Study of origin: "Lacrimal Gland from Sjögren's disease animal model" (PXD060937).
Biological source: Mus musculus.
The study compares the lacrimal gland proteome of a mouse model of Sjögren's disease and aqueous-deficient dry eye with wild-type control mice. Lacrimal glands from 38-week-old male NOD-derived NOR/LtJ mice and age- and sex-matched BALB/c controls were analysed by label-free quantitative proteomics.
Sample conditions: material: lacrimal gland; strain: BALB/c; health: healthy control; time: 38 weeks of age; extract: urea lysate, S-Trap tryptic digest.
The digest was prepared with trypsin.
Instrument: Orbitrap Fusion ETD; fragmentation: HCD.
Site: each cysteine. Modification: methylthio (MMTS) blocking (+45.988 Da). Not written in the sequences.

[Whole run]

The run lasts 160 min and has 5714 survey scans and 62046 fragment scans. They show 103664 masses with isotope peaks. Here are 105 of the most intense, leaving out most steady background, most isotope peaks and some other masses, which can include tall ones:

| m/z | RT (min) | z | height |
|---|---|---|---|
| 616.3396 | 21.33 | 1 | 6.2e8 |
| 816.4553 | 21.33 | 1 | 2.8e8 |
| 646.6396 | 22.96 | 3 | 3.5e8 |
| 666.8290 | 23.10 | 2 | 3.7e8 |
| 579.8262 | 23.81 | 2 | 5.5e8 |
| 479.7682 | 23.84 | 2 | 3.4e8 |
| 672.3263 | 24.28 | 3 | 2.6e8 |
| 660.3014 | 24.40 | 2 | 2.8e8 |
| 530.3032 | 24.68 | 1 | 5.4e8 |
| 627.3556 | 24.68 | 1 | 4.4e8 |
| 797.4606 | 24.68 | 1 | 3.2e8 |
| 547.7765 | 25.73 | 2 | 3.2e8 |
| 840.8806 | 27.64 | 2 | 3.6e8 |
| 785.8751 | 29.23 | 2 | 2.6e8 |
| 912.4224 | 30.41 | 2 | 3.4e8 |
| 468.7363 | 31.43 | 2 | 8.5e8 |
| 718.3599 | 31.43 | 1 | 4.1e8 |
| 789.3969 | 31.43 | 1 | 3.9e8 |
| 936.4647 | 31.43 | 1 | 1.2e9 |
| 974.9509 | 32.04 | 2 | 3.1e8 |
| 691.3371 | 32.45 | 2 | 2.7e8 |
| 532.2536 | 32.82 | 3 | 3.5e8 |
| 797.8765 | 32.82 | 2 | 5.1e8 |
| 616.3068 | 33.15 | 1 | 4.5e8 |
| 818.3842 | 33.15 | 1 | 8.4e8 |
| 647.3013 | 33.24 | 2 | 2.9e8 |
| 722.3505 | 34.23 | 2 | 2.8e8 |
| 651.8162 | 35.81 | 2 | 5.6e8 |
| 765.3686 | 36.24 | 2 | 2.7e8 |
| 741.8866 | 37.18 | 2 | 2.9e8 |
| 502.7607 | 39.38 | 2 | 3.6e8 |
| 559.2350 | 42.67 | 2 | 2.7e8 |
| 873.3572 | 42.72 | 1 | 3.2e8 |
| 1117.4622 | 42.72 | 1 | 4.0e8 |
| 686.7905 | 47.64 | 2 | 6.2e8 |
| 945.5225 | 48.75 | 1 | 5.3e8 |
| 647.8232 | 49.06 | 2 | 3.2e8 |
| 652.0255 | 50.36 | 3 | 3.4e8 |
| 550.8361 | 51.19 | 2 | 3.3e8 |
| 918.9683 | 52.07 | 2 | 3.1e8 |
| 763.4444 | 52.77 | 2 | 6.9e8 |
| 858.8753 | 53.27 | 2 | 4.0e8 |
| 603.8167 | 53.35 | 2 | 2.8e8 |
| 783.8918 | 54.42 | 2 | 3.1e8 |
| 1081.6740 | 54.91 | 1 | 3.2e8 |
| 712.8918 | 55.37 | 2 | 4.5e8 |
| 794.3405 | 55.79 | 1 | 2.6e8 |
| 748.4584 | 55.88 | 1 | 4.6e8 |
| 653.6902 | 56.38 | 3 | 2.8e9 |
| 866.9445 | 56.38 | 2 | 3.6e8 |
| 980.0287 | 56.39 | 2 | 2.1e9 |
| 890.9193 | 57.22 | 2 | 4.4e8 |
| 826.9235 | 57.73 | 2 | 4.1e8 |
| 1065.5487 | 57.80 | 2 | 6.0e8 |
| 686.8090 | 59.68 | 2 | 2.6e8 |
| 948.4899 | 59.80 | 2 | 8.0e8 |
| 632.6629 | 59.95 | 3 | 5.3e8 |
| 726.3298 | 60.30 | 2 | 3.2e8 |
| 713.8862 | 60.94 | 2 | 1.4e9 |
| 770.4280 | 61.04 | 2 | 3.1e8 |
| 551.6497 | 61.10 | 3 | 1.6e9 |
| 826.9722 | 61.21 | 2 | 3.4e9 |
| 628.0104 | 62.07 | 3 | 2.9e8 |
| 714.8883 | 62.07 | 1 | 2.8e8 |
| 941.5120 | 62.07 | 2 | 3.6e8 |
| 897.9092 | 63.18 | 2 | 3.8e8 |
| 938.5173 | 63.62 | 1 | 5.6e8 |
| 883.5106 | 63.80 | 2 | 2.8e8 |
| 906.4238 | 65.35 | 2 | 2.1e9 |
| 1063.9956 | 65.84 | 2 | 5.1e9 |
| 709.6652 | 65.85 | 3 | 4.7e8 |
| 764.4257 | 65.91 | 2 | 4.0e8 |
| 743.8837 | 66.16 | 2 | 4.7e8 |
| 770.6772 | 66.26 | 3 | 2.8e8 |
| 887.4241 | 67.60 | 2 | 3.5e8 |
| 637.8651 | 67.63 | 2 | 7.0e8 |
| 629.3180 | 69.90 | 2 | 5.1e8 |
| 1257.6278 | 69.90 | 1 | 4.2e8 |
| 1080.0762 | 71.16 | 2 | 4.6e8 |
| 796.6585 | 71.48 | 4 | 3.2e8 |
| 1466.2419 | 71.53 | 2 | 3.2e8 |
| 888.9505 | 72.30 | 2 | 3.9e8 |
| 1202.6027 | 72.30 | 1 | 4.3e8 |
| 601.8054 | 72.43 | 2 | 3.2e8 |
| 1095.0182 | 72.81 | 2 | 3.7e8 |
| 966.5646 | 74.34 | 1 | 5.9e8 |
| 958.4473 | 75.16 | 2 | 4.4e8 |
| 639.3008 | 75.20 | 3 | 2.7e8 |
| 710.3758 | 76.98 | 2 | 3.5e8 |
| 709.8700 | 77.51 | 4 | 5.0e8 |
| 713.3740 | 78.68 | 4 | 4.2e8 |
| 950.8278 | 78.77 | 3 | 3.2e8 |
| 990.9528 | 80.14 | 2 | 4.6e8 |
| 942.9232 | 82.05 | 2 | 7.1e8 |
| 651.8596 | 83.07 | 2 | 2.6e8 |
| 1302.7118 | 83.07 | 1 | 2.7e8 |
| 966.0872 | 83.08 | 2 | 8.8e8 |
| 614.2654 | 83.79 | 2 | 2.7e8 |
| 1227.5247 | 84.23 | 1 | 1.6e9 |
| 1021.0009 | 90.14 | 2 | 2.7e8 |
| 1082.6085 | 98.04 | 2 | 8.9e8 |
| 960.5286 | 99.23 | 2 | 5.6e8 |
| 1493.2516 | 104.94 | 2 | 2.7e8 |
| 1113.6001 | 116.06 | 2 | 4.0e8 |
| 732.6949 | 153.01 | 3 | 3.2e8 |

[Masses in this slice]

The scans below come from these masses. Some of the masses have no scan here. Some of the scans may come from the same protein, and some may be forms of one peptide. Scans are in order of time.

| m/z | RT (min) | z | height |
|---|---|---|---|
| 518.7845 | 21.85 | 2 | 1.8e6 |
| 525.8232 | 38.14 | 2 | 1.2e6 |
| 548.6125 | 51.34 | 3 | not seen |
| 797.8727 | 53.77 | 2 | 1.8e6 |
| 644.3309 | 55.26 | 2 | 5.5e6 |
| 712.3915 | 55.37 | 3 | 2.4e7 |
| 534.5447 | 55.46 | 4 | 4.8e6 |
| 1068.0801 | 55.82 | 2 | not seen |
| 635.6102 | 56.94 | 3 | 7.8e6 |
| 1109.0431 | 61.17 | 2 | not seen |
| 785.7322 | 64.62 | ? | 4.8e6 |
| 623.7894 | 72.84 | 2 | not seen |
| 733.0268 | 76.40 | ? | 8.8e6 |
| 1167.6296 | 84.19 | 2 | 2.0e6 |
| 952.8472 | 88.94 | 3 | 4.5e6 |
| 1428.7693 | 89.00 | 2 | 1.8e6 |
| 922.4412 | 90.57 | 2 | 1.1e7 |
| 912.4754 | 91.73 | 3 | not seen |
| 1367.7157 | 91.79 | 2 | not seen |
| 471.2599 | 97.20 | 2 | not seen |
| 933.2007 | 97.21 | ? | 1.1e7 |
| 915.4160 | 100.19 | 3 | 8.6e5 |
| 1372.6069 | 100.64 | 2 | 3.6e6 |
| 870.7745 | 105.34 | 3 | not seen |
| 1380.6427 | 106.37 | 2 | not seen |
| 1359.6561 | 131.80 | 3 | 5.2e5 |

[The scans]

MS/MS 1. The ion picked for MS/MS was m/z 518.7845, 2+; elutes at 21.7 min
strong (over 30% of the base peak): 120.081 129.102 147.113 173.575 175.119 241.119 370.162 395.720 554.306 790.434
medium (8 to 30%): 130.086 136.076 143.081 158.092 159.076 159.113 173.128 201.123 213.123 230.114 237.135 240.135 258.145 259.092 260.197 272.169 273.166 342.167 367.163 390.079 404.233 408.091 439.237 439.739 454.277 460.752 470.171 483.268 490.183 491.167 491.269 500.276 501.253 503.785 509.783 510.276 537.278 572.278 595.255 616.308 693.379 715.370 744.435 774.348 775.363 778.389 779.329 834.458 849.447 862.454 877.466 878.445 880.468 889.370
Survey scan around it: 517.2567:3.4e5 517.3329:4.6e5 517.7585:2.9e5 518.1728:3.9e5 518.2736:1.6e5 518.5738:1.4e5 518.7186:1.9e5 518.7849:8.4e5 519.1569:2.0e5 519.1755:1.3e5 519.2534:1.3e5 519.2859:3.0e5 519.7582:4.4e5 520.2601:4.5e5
Marked peaks: 175.119 y1; 554.306 y5; 404.233 y7^2; 143.081 b2; 230.114 b3; 483.268 b5; 862.454 b9; 158.092 y1-NH3; 537.278 y5-NH3; 693.379 y6-NH3; 790.434 y7-NH3; 395.720 y7-NH3^2; 877.466 y8-NH3; 439.237 y8-NH3^2; 834.458 a9; 509.783 precursor-H2O^2; 510.276 precursor-NH3^2; 439.739 y8-NH3^2 13C
Proposed sequence: AASPRPPQGR, 0.55
Protein: Dolichol-phosphate mannosyltransferase subunit 1 (Dpm1, O70152), if the peptide is right

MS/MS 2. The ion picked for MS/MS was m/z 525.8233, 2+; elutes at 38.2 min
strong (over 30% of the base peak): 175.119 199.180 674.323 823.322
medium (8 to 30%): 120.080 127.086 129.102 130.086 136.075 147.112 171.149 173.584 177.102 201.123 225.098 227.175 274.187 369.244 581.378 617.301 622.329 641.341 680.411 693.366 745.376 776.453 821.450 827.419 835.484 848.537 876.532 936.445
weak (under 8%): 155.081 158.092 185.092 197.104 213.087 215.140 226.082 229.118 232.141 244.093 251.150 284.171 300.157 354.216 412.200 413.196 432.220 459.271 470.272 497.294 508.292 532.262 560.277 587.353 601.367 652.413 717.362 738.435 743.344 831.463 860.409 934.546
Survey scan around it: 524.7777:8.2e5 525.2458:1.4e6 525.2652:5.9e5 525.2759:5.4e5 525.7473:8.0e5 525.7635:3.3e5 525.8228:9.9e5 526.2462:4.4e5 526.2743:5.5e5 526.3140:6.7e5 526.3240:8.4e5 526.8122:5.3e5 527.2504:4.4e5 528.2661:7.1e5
Marked peaks: 175.119 y1; 274.187 y2; 581.378 y5; 369.244 y6^2; 470.272 b4; 680.411 b6; 876.532 b8; 158.092 y1-NH3; 354.216 y3-NH3; 835.484 y7-NH3; 934.546 y8-NH3; 171.149 a2; 652.413 a6; 848.537 a8
Proposed sequence: VVDRPLPVR, 0.99
Protein: Fatty acid synthase (Fasn, P19096)

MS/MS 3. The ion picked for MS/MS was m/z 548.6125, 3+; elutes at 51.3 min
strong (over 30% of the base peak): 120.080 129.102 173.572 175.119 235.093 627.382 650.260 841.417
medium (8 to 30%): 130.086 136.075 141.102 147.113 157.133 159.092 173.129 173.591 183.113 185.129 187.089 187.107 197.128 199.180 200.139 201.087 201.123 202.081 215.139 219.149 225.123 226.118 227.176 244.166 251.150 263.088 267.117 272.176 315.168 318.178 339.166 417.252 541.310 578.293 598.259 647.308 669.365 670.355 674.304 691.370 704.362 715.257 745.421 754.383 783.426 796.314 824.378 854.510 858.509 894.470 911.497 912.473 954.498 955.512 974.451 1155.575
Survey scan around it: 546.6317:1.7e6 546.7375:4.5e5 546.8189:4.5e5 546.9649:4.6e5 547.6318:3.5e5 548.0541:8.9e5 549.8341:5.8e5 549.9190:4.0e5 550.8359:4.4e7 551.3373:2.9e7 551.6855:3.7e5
Marked peaks: 147.113 y1; 244.166 y2; 754.383 y7; 841.417 y8; 954.498 y9; 1155.575 y11; 578.293 y11^2; 691.370 y13^2; 263.088 b2; 129.102 y1-H2O; 130.086 y1-NH3; 235.093 a2; 315.168 internal LSN
Proposed sequence: CILLSNLSNTSHAPK, 0.99
Protein: Fatty acid synthase (Fasn, P19096)

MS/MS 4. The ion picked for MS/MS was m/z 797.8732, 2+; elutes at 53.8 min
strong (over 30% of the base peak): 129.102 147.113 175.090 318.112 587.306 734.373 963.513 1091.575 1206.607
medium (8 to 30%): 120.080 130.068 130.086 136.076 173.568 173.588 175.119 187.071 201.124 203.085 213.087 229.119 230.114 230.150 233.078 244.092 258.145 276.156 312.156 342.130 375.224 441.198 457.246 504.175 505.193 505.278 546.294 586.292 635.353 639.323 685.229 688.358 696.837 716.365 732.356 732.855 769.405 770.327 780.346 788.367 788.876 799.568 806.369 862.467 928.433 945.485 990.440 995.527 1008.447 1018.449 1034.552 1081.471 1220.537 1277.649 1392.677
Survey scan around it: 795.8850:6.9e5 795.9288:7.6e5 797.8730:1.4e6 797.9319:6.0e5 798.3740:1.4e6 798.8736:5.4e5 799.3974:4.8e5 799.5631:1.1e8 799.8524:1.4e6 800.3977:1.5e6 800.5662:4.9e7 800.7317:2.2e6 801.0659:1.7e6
Marked peaks: 147.113 y1; 276.156 y2; 375.224 y3; 587.306 y5; 734.373 y6; 862.467 y7; 963.513 y8; 1034.552 y9; 1091.575 y10; 546.294 y10^2; 1206.607 y11; 1277.649 y12; 639.323 y12^2; 1392.677 y13; 696.837 y13^2; 732.356 y14^2; 203.085 b2; 318.112 b3; 504.175 b5; 1008.447 b10; 1220.537 b12; 129.102 y1-H2O; 130.086 y1-NH3; 258.145 y2-H2O; 716.365 y6-H2O; 990.440 b10-H2O; 175.090 a2; 788.876 precursor-H2O^2; 187.071 internal AD; 201.124 internal VE-CO; 213.087 internal PD; 229.119 internal VE; 230.114 internal GAT; 230.150 internal TK; 244.092 internal ADG; 312.156 internal PDV; 441.198 internal PDVE; 120.080 imm F; 732.855 y14^2 13C
Proposed sequence: MADADGATKFPDVEK, 0.99
Protein: Dolichyl-phosphate beta-glucosyltransferase (Alg5, Q9DB25)

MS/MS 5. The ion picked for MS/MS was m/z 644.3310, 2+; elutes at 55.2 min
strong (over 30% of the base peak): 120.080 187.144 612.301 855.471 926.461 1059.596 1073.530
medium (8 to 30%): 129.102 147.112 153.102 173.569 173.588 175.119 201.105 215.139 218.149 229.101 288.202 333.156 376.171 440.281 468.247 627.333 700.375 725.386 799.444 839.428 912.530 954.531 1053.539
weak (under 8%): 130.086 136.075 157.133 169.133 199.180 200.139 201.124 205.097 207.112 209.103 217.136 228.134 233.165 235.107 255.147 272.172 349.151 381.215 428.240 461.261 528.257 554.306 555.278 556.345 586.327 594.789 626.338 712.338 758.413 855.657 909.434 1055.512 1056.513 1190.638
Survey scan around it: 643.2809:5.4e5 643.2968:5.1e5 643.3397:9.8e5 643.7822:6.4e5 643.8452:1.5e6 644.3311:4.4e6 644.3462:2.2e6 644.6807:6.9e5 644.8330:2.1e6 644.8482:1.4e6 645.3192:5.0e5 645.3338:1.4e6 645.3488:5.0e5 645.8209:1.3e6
Marked peaks: 147.112 y1; 218.149 y2; 381.215 y3; 468.247 y4; 555.278 y5; 612.301 y6; 725.386 y7; 839.428 y8; 926.461 y9; 1073.530 y10; 215.139 b2; 129.102 y1-H2O; 130.086 y1-NH3; 200.139 y2-H2O; 201.124 y2-NH3; 909.434 y9-NH3; 1055.512 y10-H2O; 187.144 a2; 207.112 internal FS-CO; 228.134 internal NL; 235.107 internal FS; 349.151 internal FSN; 120.080 imm F; 136.075 imm Y; 1056.513 y10-H2O 13C
Proposed sequence: TLFSNLGSSYAK, 0.99
Protein: Protein FAM3D (Fam3d, P97805)
Further peaks fit a co-eluting peptide: PMFIVNTNVPR, 2+, precursor 644.35. Ions: 175.119 y1; 229.101 b2; 272.172 y2; 376.171 b3; 700.375 y6; 799.444 y7; 912.530 y8; 1059.596 y9; 1190.638 y10

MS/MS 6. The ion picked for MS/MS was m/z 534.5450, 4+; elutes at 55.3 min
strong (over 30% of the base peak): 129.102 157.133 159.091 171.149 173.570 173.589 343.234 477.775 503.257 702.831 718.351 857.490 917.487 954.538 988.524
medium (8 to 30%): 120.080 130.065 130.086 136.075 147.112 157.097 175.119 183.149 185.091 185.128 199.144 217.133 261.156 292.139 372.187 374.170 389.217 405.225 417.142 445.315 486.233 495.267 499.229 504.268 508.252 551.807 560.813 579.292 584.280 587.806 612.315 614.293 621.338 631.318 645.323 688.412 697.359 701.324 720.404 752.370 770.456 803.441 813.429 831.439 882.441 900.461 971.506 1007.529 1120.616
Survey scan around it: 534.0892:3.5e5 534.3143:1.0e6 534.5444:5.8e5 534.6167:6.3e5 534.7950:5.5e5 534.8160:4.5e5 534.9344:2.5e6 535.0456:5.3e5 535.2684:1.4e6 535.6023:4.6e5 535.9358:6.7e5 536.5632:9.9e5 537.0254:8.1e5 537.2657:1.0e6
Marked peaks: 147.112 y1; 261.156 y3; 389.217 y4; 503.257 y5; 631.318 y6; 718.351 y7; 831.439 y8; 587.806 y11^2; 185.128 b2; 129.102 y1-H2O; 130.086 y1-NH3; 372.187 y4-NH3; 486.233 y5-NH3; 614.293 y6-NH3; 701.324 y7-NH3; 813.429 y8-H2O; 579.292 y11-NH3^2; 157.133 a2; 292.139 internal PGH; 374.170 internal PFE; 405.225 internal LPGH; 120.080 imm F
Proposed sequence: ALPGHLKPFETLLSQNQGGK, 0.90
Protein: Glutathione S-transferase P 1 (Gstp1, P19157) (or a close relative)
Further peaks fit a co-eluting peptide: RPSENLGQVLFGER, 3+, precursor 534.62. Ions: 175.119 y1; 508.252 y4; 584.280 b5; 621.338 y5; 697.359 b6; 720.404 y6; 882.441 b8

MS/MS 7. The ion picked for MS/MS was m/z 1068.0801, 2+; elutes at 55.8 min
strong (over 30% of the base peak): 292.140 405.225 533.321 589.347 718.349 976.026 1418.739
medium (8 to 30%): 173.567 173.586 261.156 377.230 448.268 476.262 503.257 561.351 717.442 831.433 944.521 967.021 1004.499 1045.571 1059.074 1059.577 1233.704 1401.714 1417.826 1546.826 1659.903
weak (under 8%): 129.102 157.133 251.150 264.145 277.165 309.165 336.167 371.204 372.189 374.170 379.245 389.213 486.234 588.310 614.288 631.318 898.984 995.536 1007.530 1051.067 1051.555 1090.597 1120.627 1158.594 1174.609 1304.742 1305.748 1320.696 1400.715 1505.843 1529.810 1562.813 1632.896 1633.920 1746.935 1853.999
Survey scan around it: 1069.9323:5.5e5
Same neutral mass as scan 6, in a different charge state and at about the same time. The peaks in common include scan 6's y3, y4, y5, y6, y7 and y8.
Marked peaks: 261.156 y3; 389.213 y4; 503.257 y5; 631.318 y6; 718.349 y7; 831.433 y8; 944.521 y9; 1045.571 y10; 1174.609 y11; 1418.739 y13; 1546.826 y14; 1659.903 y15; 898.984 y16^2; 1853.999 y17; 976.026 y18^2; 476.262 b5; 589.347 b6; 717.442 b7; 1090.597 b10; 1304.742 b12; 1417.826 b13; 1632.896 b15; 1746.935 b16; 129.102 y1-H2O; 371.204 y4-H2O; 372.189 y4-NH3; 486.234 y5-NH3; 614.288 y6-NH3; 1400.715 y13-H2O; 1401.714 y13-NH3; 1529.810 y14-NH3; 967.021 y18-H2O^2; 157.133 a2; 448.268 a5; 561.351 a6; 1059.074 precursor-H2O^2; 1059.577 precursor-NH3^2; 251.150 internal HL; 292.140 internal PGH; 374.170 internal PFE; 379.245 internal HLK; 405.225 internal LPGH; 533.321 internal PGHLK; 1305.748 b12 13C
Proposed sequence: ALPGHLKPFETLLSQNQGGK, 0.99
Protein: Glutathione S-transferase P 1 (Gstp1, P19157) (or a close relative)

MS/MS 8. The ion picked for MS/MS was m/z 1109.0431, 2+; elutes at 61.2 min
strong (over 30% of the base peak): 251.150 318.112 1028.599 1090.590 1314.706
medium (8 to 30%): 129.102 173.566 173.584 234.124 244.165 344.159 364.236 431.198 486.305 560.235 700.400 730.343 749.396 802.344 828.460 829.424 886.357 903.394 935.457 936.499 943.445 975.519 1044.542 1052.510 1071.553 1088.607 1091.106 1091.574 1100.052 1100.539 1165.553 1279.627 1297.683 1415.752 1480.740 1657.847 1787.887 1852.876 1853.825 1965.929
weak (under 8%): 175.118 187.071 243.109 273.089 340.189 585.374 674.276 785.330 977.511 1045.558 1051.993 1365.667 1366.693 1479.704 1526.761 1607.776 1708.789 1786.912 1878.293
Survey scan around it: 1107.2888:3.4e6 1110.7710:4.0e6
Marked peaks: 244.165 y2; 486.305 y4; 585.374 y5; 700.400 y6; 828.460 y7; 975.519 y8; 1088.607 y9; 1314.706 y11; 1415.752 y12; 1657.847 y14; 829.424 y14^2; 1786.912 y15; 187.071 b2; 318.112 b3; 431.198 b4; 560.235 b5; 674.276 b6; 802.344 b7; 903.394 b8; 129.102 y1-H2O; 1297.683 y11-NH3; 1526.761 y13-NH3; 886.357 b8-NH3; 1100.052 precursor-H2O^2; 1100.539 precursor-NH3^2; 243.109 internal NQ; 340.189 internal PEL; 344.159 internal NQT; 730.343 internal PELFQD
Proposed sequence: DAMLENQTPELFQDVNKPK, 0.99
Protein: Fatty acid synthase (Fasn, P19096)

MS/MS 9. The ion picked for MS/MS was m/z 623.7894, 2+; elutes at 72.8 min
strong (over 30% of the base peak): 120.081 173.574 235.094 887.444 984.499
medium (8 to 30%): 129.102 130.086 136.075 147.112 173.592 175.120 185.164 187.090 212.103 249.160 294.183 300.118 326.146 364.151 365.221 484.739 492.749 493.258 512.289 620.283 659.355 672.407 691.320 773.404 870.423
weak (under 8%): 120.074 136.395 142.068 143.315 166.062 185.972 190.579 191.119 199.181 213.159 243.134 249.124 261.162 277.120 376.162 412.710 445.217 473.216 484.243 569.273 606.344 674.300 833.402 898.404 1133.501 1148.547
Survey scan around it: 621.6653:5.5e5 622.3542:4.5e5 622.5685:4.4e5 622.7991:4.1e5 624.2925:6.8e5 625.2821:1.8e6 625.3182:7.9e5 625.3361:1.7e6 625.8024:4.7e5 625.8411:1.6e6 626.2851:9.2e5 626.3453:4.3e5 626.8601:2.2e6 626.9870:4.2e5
Marked peaks: 147.112 y1; 294.183 y2; 365.221 y3; 512.289 y4; 659.355 y5; 773.404 y6; 887.444 y7; 984.499 y8; 492.749 y8^2; 1133.501 y9; 129.102 y1-H2O; 130.086 y1-NH3; 870.423 y7-NH3; 484.243 y8-NH3^2; 235.094 a2; 212.103 internal PN; 326.146 internal PNN; 376.162 internal NNF; 473.216 internal PNNF; 620.283 internal PNNFF; 691.320 internal PNNFFA; 120.081 imm F
Proposed sequence: ICPNNFFAFK, 0.99
Protein: Protein FAM3D (Fam3d, P97805)

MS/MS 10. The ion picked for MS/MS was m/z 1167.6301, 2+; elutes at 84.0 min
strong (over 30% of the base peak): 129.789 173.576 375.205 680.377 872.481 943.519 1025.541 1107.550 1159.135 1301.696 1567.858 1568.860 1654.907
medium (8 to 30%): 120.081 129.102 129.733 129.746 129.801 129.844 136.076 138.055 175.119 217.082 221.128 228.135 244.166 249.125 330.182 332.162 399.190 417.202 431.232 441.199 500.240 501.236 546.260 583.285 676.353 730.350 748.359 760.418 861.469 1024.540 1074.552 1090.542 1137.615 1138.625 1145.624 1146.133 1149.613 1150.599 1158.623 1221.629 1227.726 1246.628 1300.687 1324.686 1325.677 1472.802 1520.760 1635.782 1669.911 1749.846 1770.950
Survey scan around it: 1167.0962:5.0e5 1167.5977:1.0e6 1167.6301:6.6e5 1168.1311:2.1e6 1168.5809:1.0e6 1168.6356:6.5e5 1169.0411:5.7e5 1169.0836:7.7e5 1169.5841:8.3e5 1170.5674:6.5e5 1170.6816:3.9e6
Marked peaks: 175.119 y1; 680.377 y6; 1107.550 y11; 1227.726 b11; 1654.907 b16; 1246.628 y12-NH3; 1472.802 y14-NH3; 1158.623 precursor-H2O^2; 1159.135 precursor-NH3^2; 120.081 imm F
Proposed sequence: GANFITQILLRPGASDLTGSFR, 0.60
Protein: Dolichol-phosphate mannosyltransferase subunit 1 (Dpm1, O70152), if the peptide is right
Further peaks fit a co-eluting peptide: SEVTFTTPAVYIYTSGTTGLPK, 2+, precursor 1167.10. Ions: 217.082 b2; 244.166 y2; 417.202 b4; 861.469 y9; 1024.540 y10; 1137.615 y11; 1300.687 y12

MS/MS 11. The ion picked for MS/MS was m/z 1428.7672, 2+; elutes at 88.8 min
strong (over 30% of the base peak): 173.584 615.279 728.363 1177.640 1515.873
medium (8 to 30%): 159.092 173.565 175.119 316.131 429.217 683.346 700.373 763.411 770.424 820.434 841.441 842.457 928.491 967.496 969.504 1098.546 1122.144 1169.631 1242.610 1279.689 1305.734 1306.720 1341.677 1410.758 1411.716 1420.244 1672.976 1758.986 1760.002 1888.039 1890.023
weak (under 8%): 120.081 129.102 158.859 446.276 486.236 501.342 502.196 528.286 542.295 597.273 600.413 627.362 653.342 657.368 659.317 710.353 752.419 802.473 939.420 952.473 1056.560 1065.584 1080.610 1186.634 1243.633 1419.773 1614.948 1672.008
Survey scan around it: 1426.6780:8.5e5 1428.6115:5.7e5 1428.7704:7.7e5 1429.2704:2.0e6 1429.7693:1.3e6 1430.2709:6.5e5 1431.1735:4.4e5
Marked peaks: 175.119 y1; 446.276 y4; 763.411 y7; 820.434 y8; 967.496 y9; 1177.640 y11; 1305.734 y12; 1515.873 y14; 1614.948 y15; 1758.986 y17; 1888.039 y18; 486.236 b4; 615.279 b5; 728.363 b6; 841.441 b7; 969.504 b8; 1098.546 b9; 1242.610 b11; 1341.677 b12; 1890.023 b17; 597.273 b5-H2O; 710.353 b6-H2O; 952.473 b8-NH3; 700.373 a6; 1419.773 precursor-H2O^2; 1420.244 precursor-NH3^2; 316.131 internal EW; 429.217 internal WEL; 502.196 internal GEWE; 542.295 internal WELI; 120.081 imm F; 159.092 imm W; 1760.002 y17 13C
Proposed sequence: IGEWELIQESGVPLKPLFGPGYTGIR, 0.99
Protein: Ubiquitin carboxyl-terminal hydrolase 5 (Usp5, P56399)

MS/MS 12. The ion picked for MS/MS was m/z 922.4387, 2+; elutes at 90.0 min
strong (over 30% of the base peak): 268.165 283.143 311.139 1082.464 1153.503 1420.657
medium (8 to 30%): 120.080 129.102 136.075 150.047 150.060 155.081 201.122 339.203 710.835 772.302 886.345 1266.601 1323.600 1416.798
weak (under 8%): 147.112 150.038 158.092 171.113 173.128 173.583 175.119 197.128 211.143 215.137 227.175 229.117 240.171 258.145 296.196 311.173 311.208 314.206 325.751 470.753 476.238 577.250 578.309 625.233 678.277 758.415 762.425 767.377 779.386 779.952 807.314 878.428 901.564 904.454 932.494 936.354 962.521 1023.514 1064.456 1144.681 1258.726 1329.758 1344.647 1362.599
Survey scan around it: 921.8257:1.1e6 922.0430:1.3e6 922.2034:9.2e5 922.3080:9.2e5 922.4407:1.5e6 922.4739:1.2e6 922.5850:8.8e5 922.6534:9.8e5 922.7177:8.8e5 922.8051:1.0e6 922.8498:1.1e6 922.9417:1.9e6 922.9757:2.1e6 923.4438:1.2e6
Marked peaks: 147.112 y1; 476.238 y4; 625.233 y5; 772.302 y6; 886.345 y7; 1082.464 y9; 1153.503 y10; 577.250 y10^2; 1266.601 y11; 1323.600 y12; 1420.657 y13; 710.835 y13^2; 767.377 y14^2; 311.139 b2; 578.309 b5; 762.425 b7; 129.102 y1-H2O; 258.145 y2-H2O; 1064.456 y9-H2O; 283.143 a2; 155.081 internal PG; 171.113 internal GL; 197.128 internal PV; 211.143 internal LP; 268.165 internal LPG; 311.173 internal PVN; 339.203 internal PGLA; 678.277 internal PVNFCA; 120.080 imm F; 136.075 imm Y
Proposed sequence: FYLPGLAPVNFCAEEK, 0.99
Protein: Transmembrane 9 superfamily member 2 (Tm9sf2, P58021)

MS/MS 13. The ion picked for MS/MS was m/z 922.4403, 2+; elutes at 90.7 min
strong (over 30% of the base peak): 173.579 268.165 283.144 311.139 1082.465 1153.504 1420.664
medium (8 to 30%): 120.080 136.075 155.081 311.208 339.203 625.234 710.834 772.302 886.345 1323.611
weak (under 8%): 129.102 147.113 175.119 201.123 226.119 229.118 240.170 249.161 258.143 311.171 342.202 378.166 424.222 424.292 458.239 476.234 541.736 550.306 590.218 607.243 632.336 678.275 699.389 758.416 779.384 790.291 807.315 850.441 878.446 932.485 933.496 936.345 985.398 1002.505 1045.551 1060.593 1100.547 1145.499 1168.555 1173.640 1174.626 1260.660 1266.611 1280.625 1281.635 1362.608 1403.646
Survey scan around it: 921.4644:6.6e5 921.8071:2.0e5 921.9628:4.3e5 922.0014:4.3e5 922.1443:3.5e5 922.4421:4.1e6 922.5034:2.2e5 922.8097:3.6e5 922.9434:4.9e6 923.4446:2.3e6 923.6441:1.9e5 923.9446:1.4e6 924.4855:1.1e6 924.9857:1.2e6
The same precursor as scan 12. Recurring here: scan 12's y5, y6, y7, y9, y10, y12, y13 and y13^2.
Marked peaks: 147.113 y1; 476.234 y4; 625.234 y5; 772.302 y6; 886.345 y7; 1082.465 y9; 541.736 y9^2; 1153.504 y10; 1323.611 y12; 1420.664 y13; 710.834 y13^2; 311.139 b2; 424.222 b3; 129.102 y1-H2O; 258.143 y2-H2O; 1403.646 y13-NH3; 283.144 a2; 155.081 internal PG; 268.165 internal LPG; 311.171 internal PVN; 339.203 internal PGLA; 458.239 internal PVNF; 678.275 internal PVNFCA; 120.080 imm F; 136.075 imm Y
Proposed sequence: FYLPGLAPVNFCAEEK, 0.99
Protein: Transmembrane 9 superfamily member 2 (Tm9sf2, P58021)

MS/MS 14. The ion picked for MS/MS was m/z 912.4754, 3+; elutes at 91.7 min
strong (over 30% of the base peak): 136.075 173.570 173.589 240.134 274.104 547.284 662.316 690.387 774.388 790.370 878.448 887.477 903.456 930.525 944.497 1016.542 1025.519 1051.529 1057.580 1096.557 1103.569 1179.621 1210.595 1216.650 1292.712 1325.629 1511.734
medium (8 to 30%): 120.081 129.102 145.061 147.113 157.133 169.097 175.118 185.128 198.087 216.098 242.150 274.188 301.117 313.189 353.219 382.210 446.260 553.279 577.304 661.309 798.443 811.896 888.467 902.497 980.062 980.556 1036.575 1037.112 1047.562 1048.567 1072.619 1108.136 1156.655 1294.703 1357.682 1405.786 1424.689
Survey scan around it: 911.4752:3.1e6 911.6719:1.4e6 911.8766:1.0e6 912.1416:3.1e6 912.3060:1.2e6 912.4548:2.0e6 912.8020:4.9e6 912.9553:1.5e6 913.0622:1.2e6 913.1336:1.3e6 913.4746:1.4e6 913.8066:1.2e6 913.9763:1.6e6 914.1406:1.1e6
Marked peaks: 147.113 y1; 553.279 y4; 1051.529 y9; 1179.621 y10; 1292.712 y11; 1405.786 y12; 930.525 y17^2; 980.062 y18^2; 145.061 b2; 274.104 b3; 129.102 y1-H2O; 1424.689 b15-NH3; 120.081 imm F; 980.556 y18^2 13C
Proposed sequence: SGECPAALVGGINLLLKPNTSVQFMK selected as M+2, 0.55; SGECPAALVGGIN[Deamidated]LLLKPNTSVQFMK selected as M+1, 0.30
A deamidated peptide is hard to tell from a heavier isotope of the unmodified one.
Protein: Fatty acid synthase (Fasn, P19096)

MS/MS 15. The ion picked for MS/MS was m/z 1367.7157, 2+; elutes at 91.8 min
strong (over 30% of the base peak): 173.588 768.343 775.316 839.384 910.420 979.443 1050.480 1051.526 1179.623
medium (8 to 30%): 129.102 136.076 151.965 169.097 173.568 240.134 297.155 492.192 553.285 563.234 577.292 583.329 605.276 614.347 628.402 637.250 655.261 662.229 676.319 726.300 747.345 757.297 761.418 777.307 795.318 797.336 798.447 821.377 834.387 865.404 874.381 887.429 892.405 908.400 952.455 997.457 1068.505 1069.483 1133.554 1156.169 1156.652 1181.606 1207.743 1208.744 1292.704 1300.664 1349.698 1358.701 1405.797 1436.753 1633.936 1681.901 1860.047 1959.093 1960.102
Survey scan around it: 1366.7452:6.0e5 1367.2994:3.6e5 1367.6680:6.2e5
Marked peaks: 553.285 y4; 1051.526 y9; 1179.623 y10; 1292.704 y11; 1405.797 y12; 1860.047 y17; 1156.169 y22^2; 662.229 b7; 775.316 b8; 874.381 b9; 129.102 y1-H2O; 757.297 b8-H2O; 1358.701 precursor-NH3^2; 240.134 internal PAA
Proposed sequence: SGECPAALVGGINLLLKPNTSVQFMK selected as M+1, 0.90
Protein: Fatty acid synthase (Fasn, P19096)

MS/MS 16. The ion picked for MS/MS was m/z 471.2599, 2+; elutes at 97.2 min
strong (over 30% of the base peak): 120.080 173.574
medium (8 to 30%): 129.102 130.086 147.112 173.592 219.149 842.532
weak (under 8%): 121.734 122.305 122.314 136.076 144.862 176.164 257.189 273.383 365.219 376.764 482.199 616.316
Marked peaks: no ion series assigned
Proposed sequence: unknown

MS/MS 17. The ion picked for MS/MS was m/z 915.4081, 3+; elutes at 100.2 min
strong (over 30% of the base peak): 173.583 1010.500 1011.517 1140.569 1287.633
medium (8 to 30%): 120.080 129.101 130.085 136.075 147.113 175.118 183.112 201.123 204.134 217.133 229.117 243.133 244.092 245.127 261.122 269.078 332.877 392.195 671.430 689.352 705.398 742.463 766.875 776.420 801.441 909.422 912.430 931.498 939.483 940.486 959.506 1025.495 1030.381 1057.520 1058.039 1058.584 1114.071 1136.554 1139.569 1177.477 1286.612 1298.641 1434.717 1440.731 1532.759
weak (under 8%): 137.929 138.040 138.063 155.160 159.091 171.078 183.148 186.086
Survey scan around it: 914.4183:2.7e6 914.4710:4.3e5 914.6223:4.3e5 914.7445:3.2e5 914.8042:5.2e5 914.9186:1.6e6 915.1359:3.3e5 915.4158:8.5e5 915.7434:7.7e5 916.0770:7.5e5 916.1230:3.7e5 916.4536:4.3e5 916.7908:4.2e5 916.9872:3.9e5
Marked peaks: 147.113 y1; 204.134 y2; 1030.381 y9; 1177.477 y10; 229.117 b2; 940.486 b9; 129.101 y1-H2O; 130.085 y1-NH3; 201.123 a2; 909.422 precursor-H2O^3; 120.080 imm F; 136.075 imm Y
Proposed sequence: LDSVESVLPYEYTAFDFCQASEGK, 0.90
Protein: Transmembrane 9 superfamily member 2 (Tm9sf2, P58021)

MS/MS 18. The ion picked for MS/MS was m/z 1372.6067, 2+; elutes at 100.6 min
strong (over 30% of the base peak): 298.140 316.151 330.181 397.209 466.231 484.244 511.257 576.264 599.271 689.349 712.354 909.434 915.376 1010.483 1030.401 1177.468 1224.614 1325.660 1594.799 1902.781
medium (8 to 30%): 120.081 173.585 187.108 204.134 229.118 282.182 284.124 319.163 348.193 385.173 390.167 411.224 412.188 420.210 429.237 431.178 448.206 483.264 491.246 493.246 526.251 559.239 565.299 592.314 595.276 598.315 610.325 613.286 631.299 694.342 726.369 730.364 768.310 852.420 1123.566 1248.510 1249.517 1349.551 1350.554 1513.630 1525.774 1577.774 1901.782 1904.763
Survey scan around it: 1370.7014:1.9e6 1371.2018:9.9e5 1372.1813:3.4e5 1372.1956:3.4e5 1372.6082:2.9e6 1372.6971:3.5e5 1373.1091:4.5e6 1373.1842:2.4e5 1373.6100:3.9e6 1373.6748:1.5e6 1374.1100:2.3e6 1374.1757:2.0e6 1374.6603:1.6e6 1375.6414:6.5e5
The same neutral mass as scan 17, in a different charge state and at about the same time. Recurring here: that scan's b2, y2, y9 and y10.
Marked peaks: 204.134 y2; 420.210 y4; 491.246 y5; 768.310 y7; 915.376 y8; 1030.401 y9; 1177.468 y10; 1248.510 y11; 1349.551 y12; 1901.782 y16; 229.118 b2; 316.151 b3; 631.299 b6; 730.364 b7; 187.108 y2-NH3; 298.140 b3-H2O; 397.209 b4-H2O; 526.251 b5-H2O; 613.286 b6-H2O; 712.354 b7-H2O; 390.167 internal PYE; 429.237 internal ESVL; 431.178 internal DSVE; 120.081 imm F; 1249.517 y11 13C; 1350.554 y12 13C
Proposed sequence: LDSVESVLPYEYTAFDFCQASEGK, 0.99
Protein: Transmembrane 9 superfamily member 2 (Tm9sf2, P58021)

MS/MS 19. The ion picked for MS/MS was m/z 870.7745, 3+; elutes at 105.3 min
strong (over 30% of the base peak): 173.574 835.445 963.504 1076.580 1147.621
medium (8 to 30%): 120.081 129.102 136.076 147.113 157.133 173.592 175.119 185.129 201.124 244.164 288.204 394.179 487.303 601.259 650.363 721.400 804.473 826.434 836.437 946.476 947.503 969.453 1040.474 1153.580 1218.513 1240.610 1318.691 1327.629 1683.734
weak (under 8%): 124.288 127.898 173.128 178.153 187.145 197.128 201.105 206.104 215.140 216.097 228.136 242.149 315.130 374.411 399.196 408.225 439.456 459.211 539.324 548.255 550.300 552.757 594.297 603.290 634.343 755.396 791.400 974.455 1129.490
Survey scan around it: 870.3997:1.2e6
Marked peaks: 175.119 y1; 288.204 y2; 487.303 y4; 650.363 y5; 721.400 y6; 835.445 y7; 963.504 y8; 1076.580 y9; 1147.621 y10; 539.324 b6; 755.396 b8; 826.434 b9; 946.476 y8-NH3; 408.225 b5-H2O; 1218.513 b13-H2O; 136.076 imm Y
Proposed sequence: GPSIALDTACSSSLLALQNAYQAIR selected as M+1, 0.99
Protein: Fatty acid synthase (Fasn, P19096)

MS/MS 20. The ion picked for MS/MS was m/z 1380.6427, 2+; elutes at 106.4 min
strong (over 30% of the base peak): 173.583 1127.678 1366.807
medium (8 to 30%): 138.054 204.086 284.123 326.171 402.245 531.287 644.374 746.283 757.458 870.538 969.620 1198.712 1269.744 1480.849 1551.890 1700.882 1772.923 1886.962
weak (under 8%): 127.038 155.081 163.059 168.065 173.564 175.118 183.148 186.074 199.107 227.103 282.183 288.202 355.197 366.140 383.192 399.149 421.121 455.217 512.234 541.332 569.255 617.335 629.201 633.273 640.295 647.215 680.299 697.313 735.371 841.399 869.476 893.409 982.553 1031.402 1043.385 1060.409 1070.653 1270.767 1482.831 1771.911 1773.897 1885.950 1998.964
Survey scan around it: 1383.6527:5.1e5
Marked peaks: 175.118 y1; 288.202 y2; 402.245 y3; 531.287 y4; 644.374 y5; 757.458 y6; 870.538 y7; 969.620 y8; 1070.653 y9; 1127.678 y10; 1198.712 y11; 1269.744 y12; 1366.807 y13; 1480.849 y14; 1551.890 y15; 1700.882 y16; 1771.911 y17; 1885.950 y18; 421.121 b4; 647.215 b6; 746.283 b7; 1060.409 b10; 629.201 b6-H2O; 1043.385 b10-NH3; 155.081 internal GP; 199.107 internal PE-CO; 227.103 internal PE; 284.123 internal GPE; 326.171 internal PEV; 383.192 internal VGPE; 569.255 internal PEVEN; 640.295 internal PEVENA; 1772.923 y17 13C; 1886.962 y18 13C
Proposed sequence: DCVGPEVENACANPAAGTVILLENLR, 0.99
Protein: Phosphoglycerate kinase 1 (Pgk1, P09411)

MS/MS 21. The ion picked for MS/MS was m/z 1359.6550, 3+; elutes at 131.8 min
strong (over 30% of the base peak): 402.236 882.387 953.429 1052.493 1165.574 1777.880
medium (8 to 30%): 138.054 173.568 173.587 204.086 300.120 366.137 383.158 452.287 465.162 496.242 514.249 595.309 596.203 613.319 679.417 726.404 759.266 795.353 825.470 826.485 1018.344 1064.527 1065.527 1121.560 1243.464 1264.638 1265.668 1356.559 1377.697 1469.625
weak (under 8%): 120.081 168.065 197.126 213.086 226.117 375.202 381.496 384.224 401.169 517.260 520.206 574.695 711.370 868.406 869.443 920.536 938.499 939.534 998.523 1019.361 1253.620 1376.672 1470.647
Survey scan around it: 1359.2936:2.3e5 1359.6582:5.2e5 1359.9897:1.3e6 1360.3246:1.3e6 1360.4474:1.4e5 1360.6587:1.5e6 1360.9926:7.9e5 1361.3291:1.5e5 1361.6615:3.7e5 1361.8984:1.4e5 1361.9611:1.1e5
Marked peaks: 402.236 y4; 517.260 y5; 795.353 y7; 882.387 y8; 953.429 y9; 1052.493 y10; 1165.574 y11; 1264.638 y12; 1777.880 y17; 465.162 b4; 596.203 b5; 759.266 b6; 1018.344 b9; 1243.464 b11; 1469.625 b13; 384.224 y4-H2O; 213.086 internal DP; 226.117 internal PQ; 300.120 internal PDS; 375.202 internal LNF; 401.169 internal PDST; 452.287 internal PQLL; 514.249 internal PDSTL; 613.319 internal PDSTLV; 679.417 internal PQLLLN; 120.081 imm F
Proposed sequence: DSFDMYSGDPQLLLNFLTEIPDSTLVLVASYDDPGTK, 0.90
Protein: Protein FAM3D (Fam3d, P97805)

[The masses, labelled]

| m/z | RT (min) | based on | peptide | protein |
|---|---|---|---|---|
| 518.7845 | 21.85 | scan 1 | AASPRPPQGR (uncertain) | Dpm1, if the peptide is right |
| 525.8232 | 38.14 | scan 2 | VVDRPLPVR | Fasn |
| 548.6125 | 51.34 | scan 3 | CILLSNLSNTSHAPK | Fasn |
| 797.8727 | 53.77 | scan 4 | MADADGATKFPDVEK | Alg5 |
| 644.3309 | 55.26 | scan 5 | TLFSNLGSSYAK | Fam3d |
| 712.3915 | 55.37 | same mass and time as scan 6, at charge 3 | ALPGHLKPFETLLSQNQGGK | Gstp1 (or a close relative) |
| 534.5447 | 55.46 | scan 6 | ALPGHLKPFETLLSQNQGGK | Gstp1 (or a close relative) |
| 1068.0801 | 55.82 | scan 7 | ALPGHLKPFETLLSQNQGGK | Gstp1 (or a close relative) |
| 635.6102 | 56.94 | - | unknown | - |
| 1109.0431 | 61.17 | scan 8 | DAMLENQTPELFQDVNKPK | Fasn |
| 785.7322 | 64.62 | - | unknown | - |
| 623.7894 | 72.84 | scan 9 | ICPNNFFAFK | Fam3d |
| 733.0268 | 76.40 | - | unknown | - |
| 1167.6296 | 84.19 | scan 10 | GANFITQILLRPGASDLTGSFR (uncertain) | Dpm1, if the peptide is right |
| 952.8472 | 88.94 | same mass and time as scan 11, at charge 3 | IGEWELIQESGVPLKPLFGPGYTGIR | Usp5 |
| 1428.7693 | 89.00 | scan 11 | IGEWELIQESGVPLKPLFGPGYTGIR | Usp5 |
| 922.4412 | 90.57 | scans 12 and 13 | FYLPGLAPVNFCAEEK | Tm9sf2 |
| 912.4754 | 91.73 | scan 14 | SGECPAALVGGINLLLKPNTSVQFMK selected as M+2 (uncertain) | Fasn |
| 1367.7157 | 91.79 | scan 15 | SGECPAALVGGINLLLKPNTSVQFMK selected as M+1 | Fasn |
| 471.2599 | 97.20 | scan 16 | unknown | - |
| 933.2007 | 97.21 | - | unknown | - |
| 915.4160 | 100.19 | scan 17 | LDSVESVLPYEYTAFDFCQASEGK | Tm9sf2 |
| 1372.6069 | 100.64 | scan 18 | LDSVESVLPYEYTAFDFCQASEGK | Tm9sf2 |
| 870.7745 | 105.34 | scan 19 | GPSIALDTACSSSLLALQNAYQAIR selected as M+1 | Fasn |
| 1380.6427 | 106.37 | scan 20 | DCVGPEVENACANPAAGTVILLENLR | Pgk1 |
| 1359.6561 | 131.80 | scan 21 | DSFDMYSGDPQLLLNFLTEIPDSTLVLVASYDDPGTK | Fam3d |

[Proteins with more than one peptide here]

- Scans 2, 3, 8, 14, 15 and 19: 5 peptides of Fatty acid synthase (Fasn, P19096). These scans cover residues 152-202, 376-384, 1464-1478 and 1970-1988 of its 2504 residues.
- Scans 5, 9 and 21: 3 peptides of Protein FAM3D (Fam3d, P97805). These scans cover residues 59-68, 116-152 and 159-170 of its 223 residues.
- Scans 12, 13, 17 and 18: 2 peptides of Transmembrane 9 superfamily member 2 (Tm9sf2, P58021). These scans cover residues 36-51 and 66-89 of its 662 residues.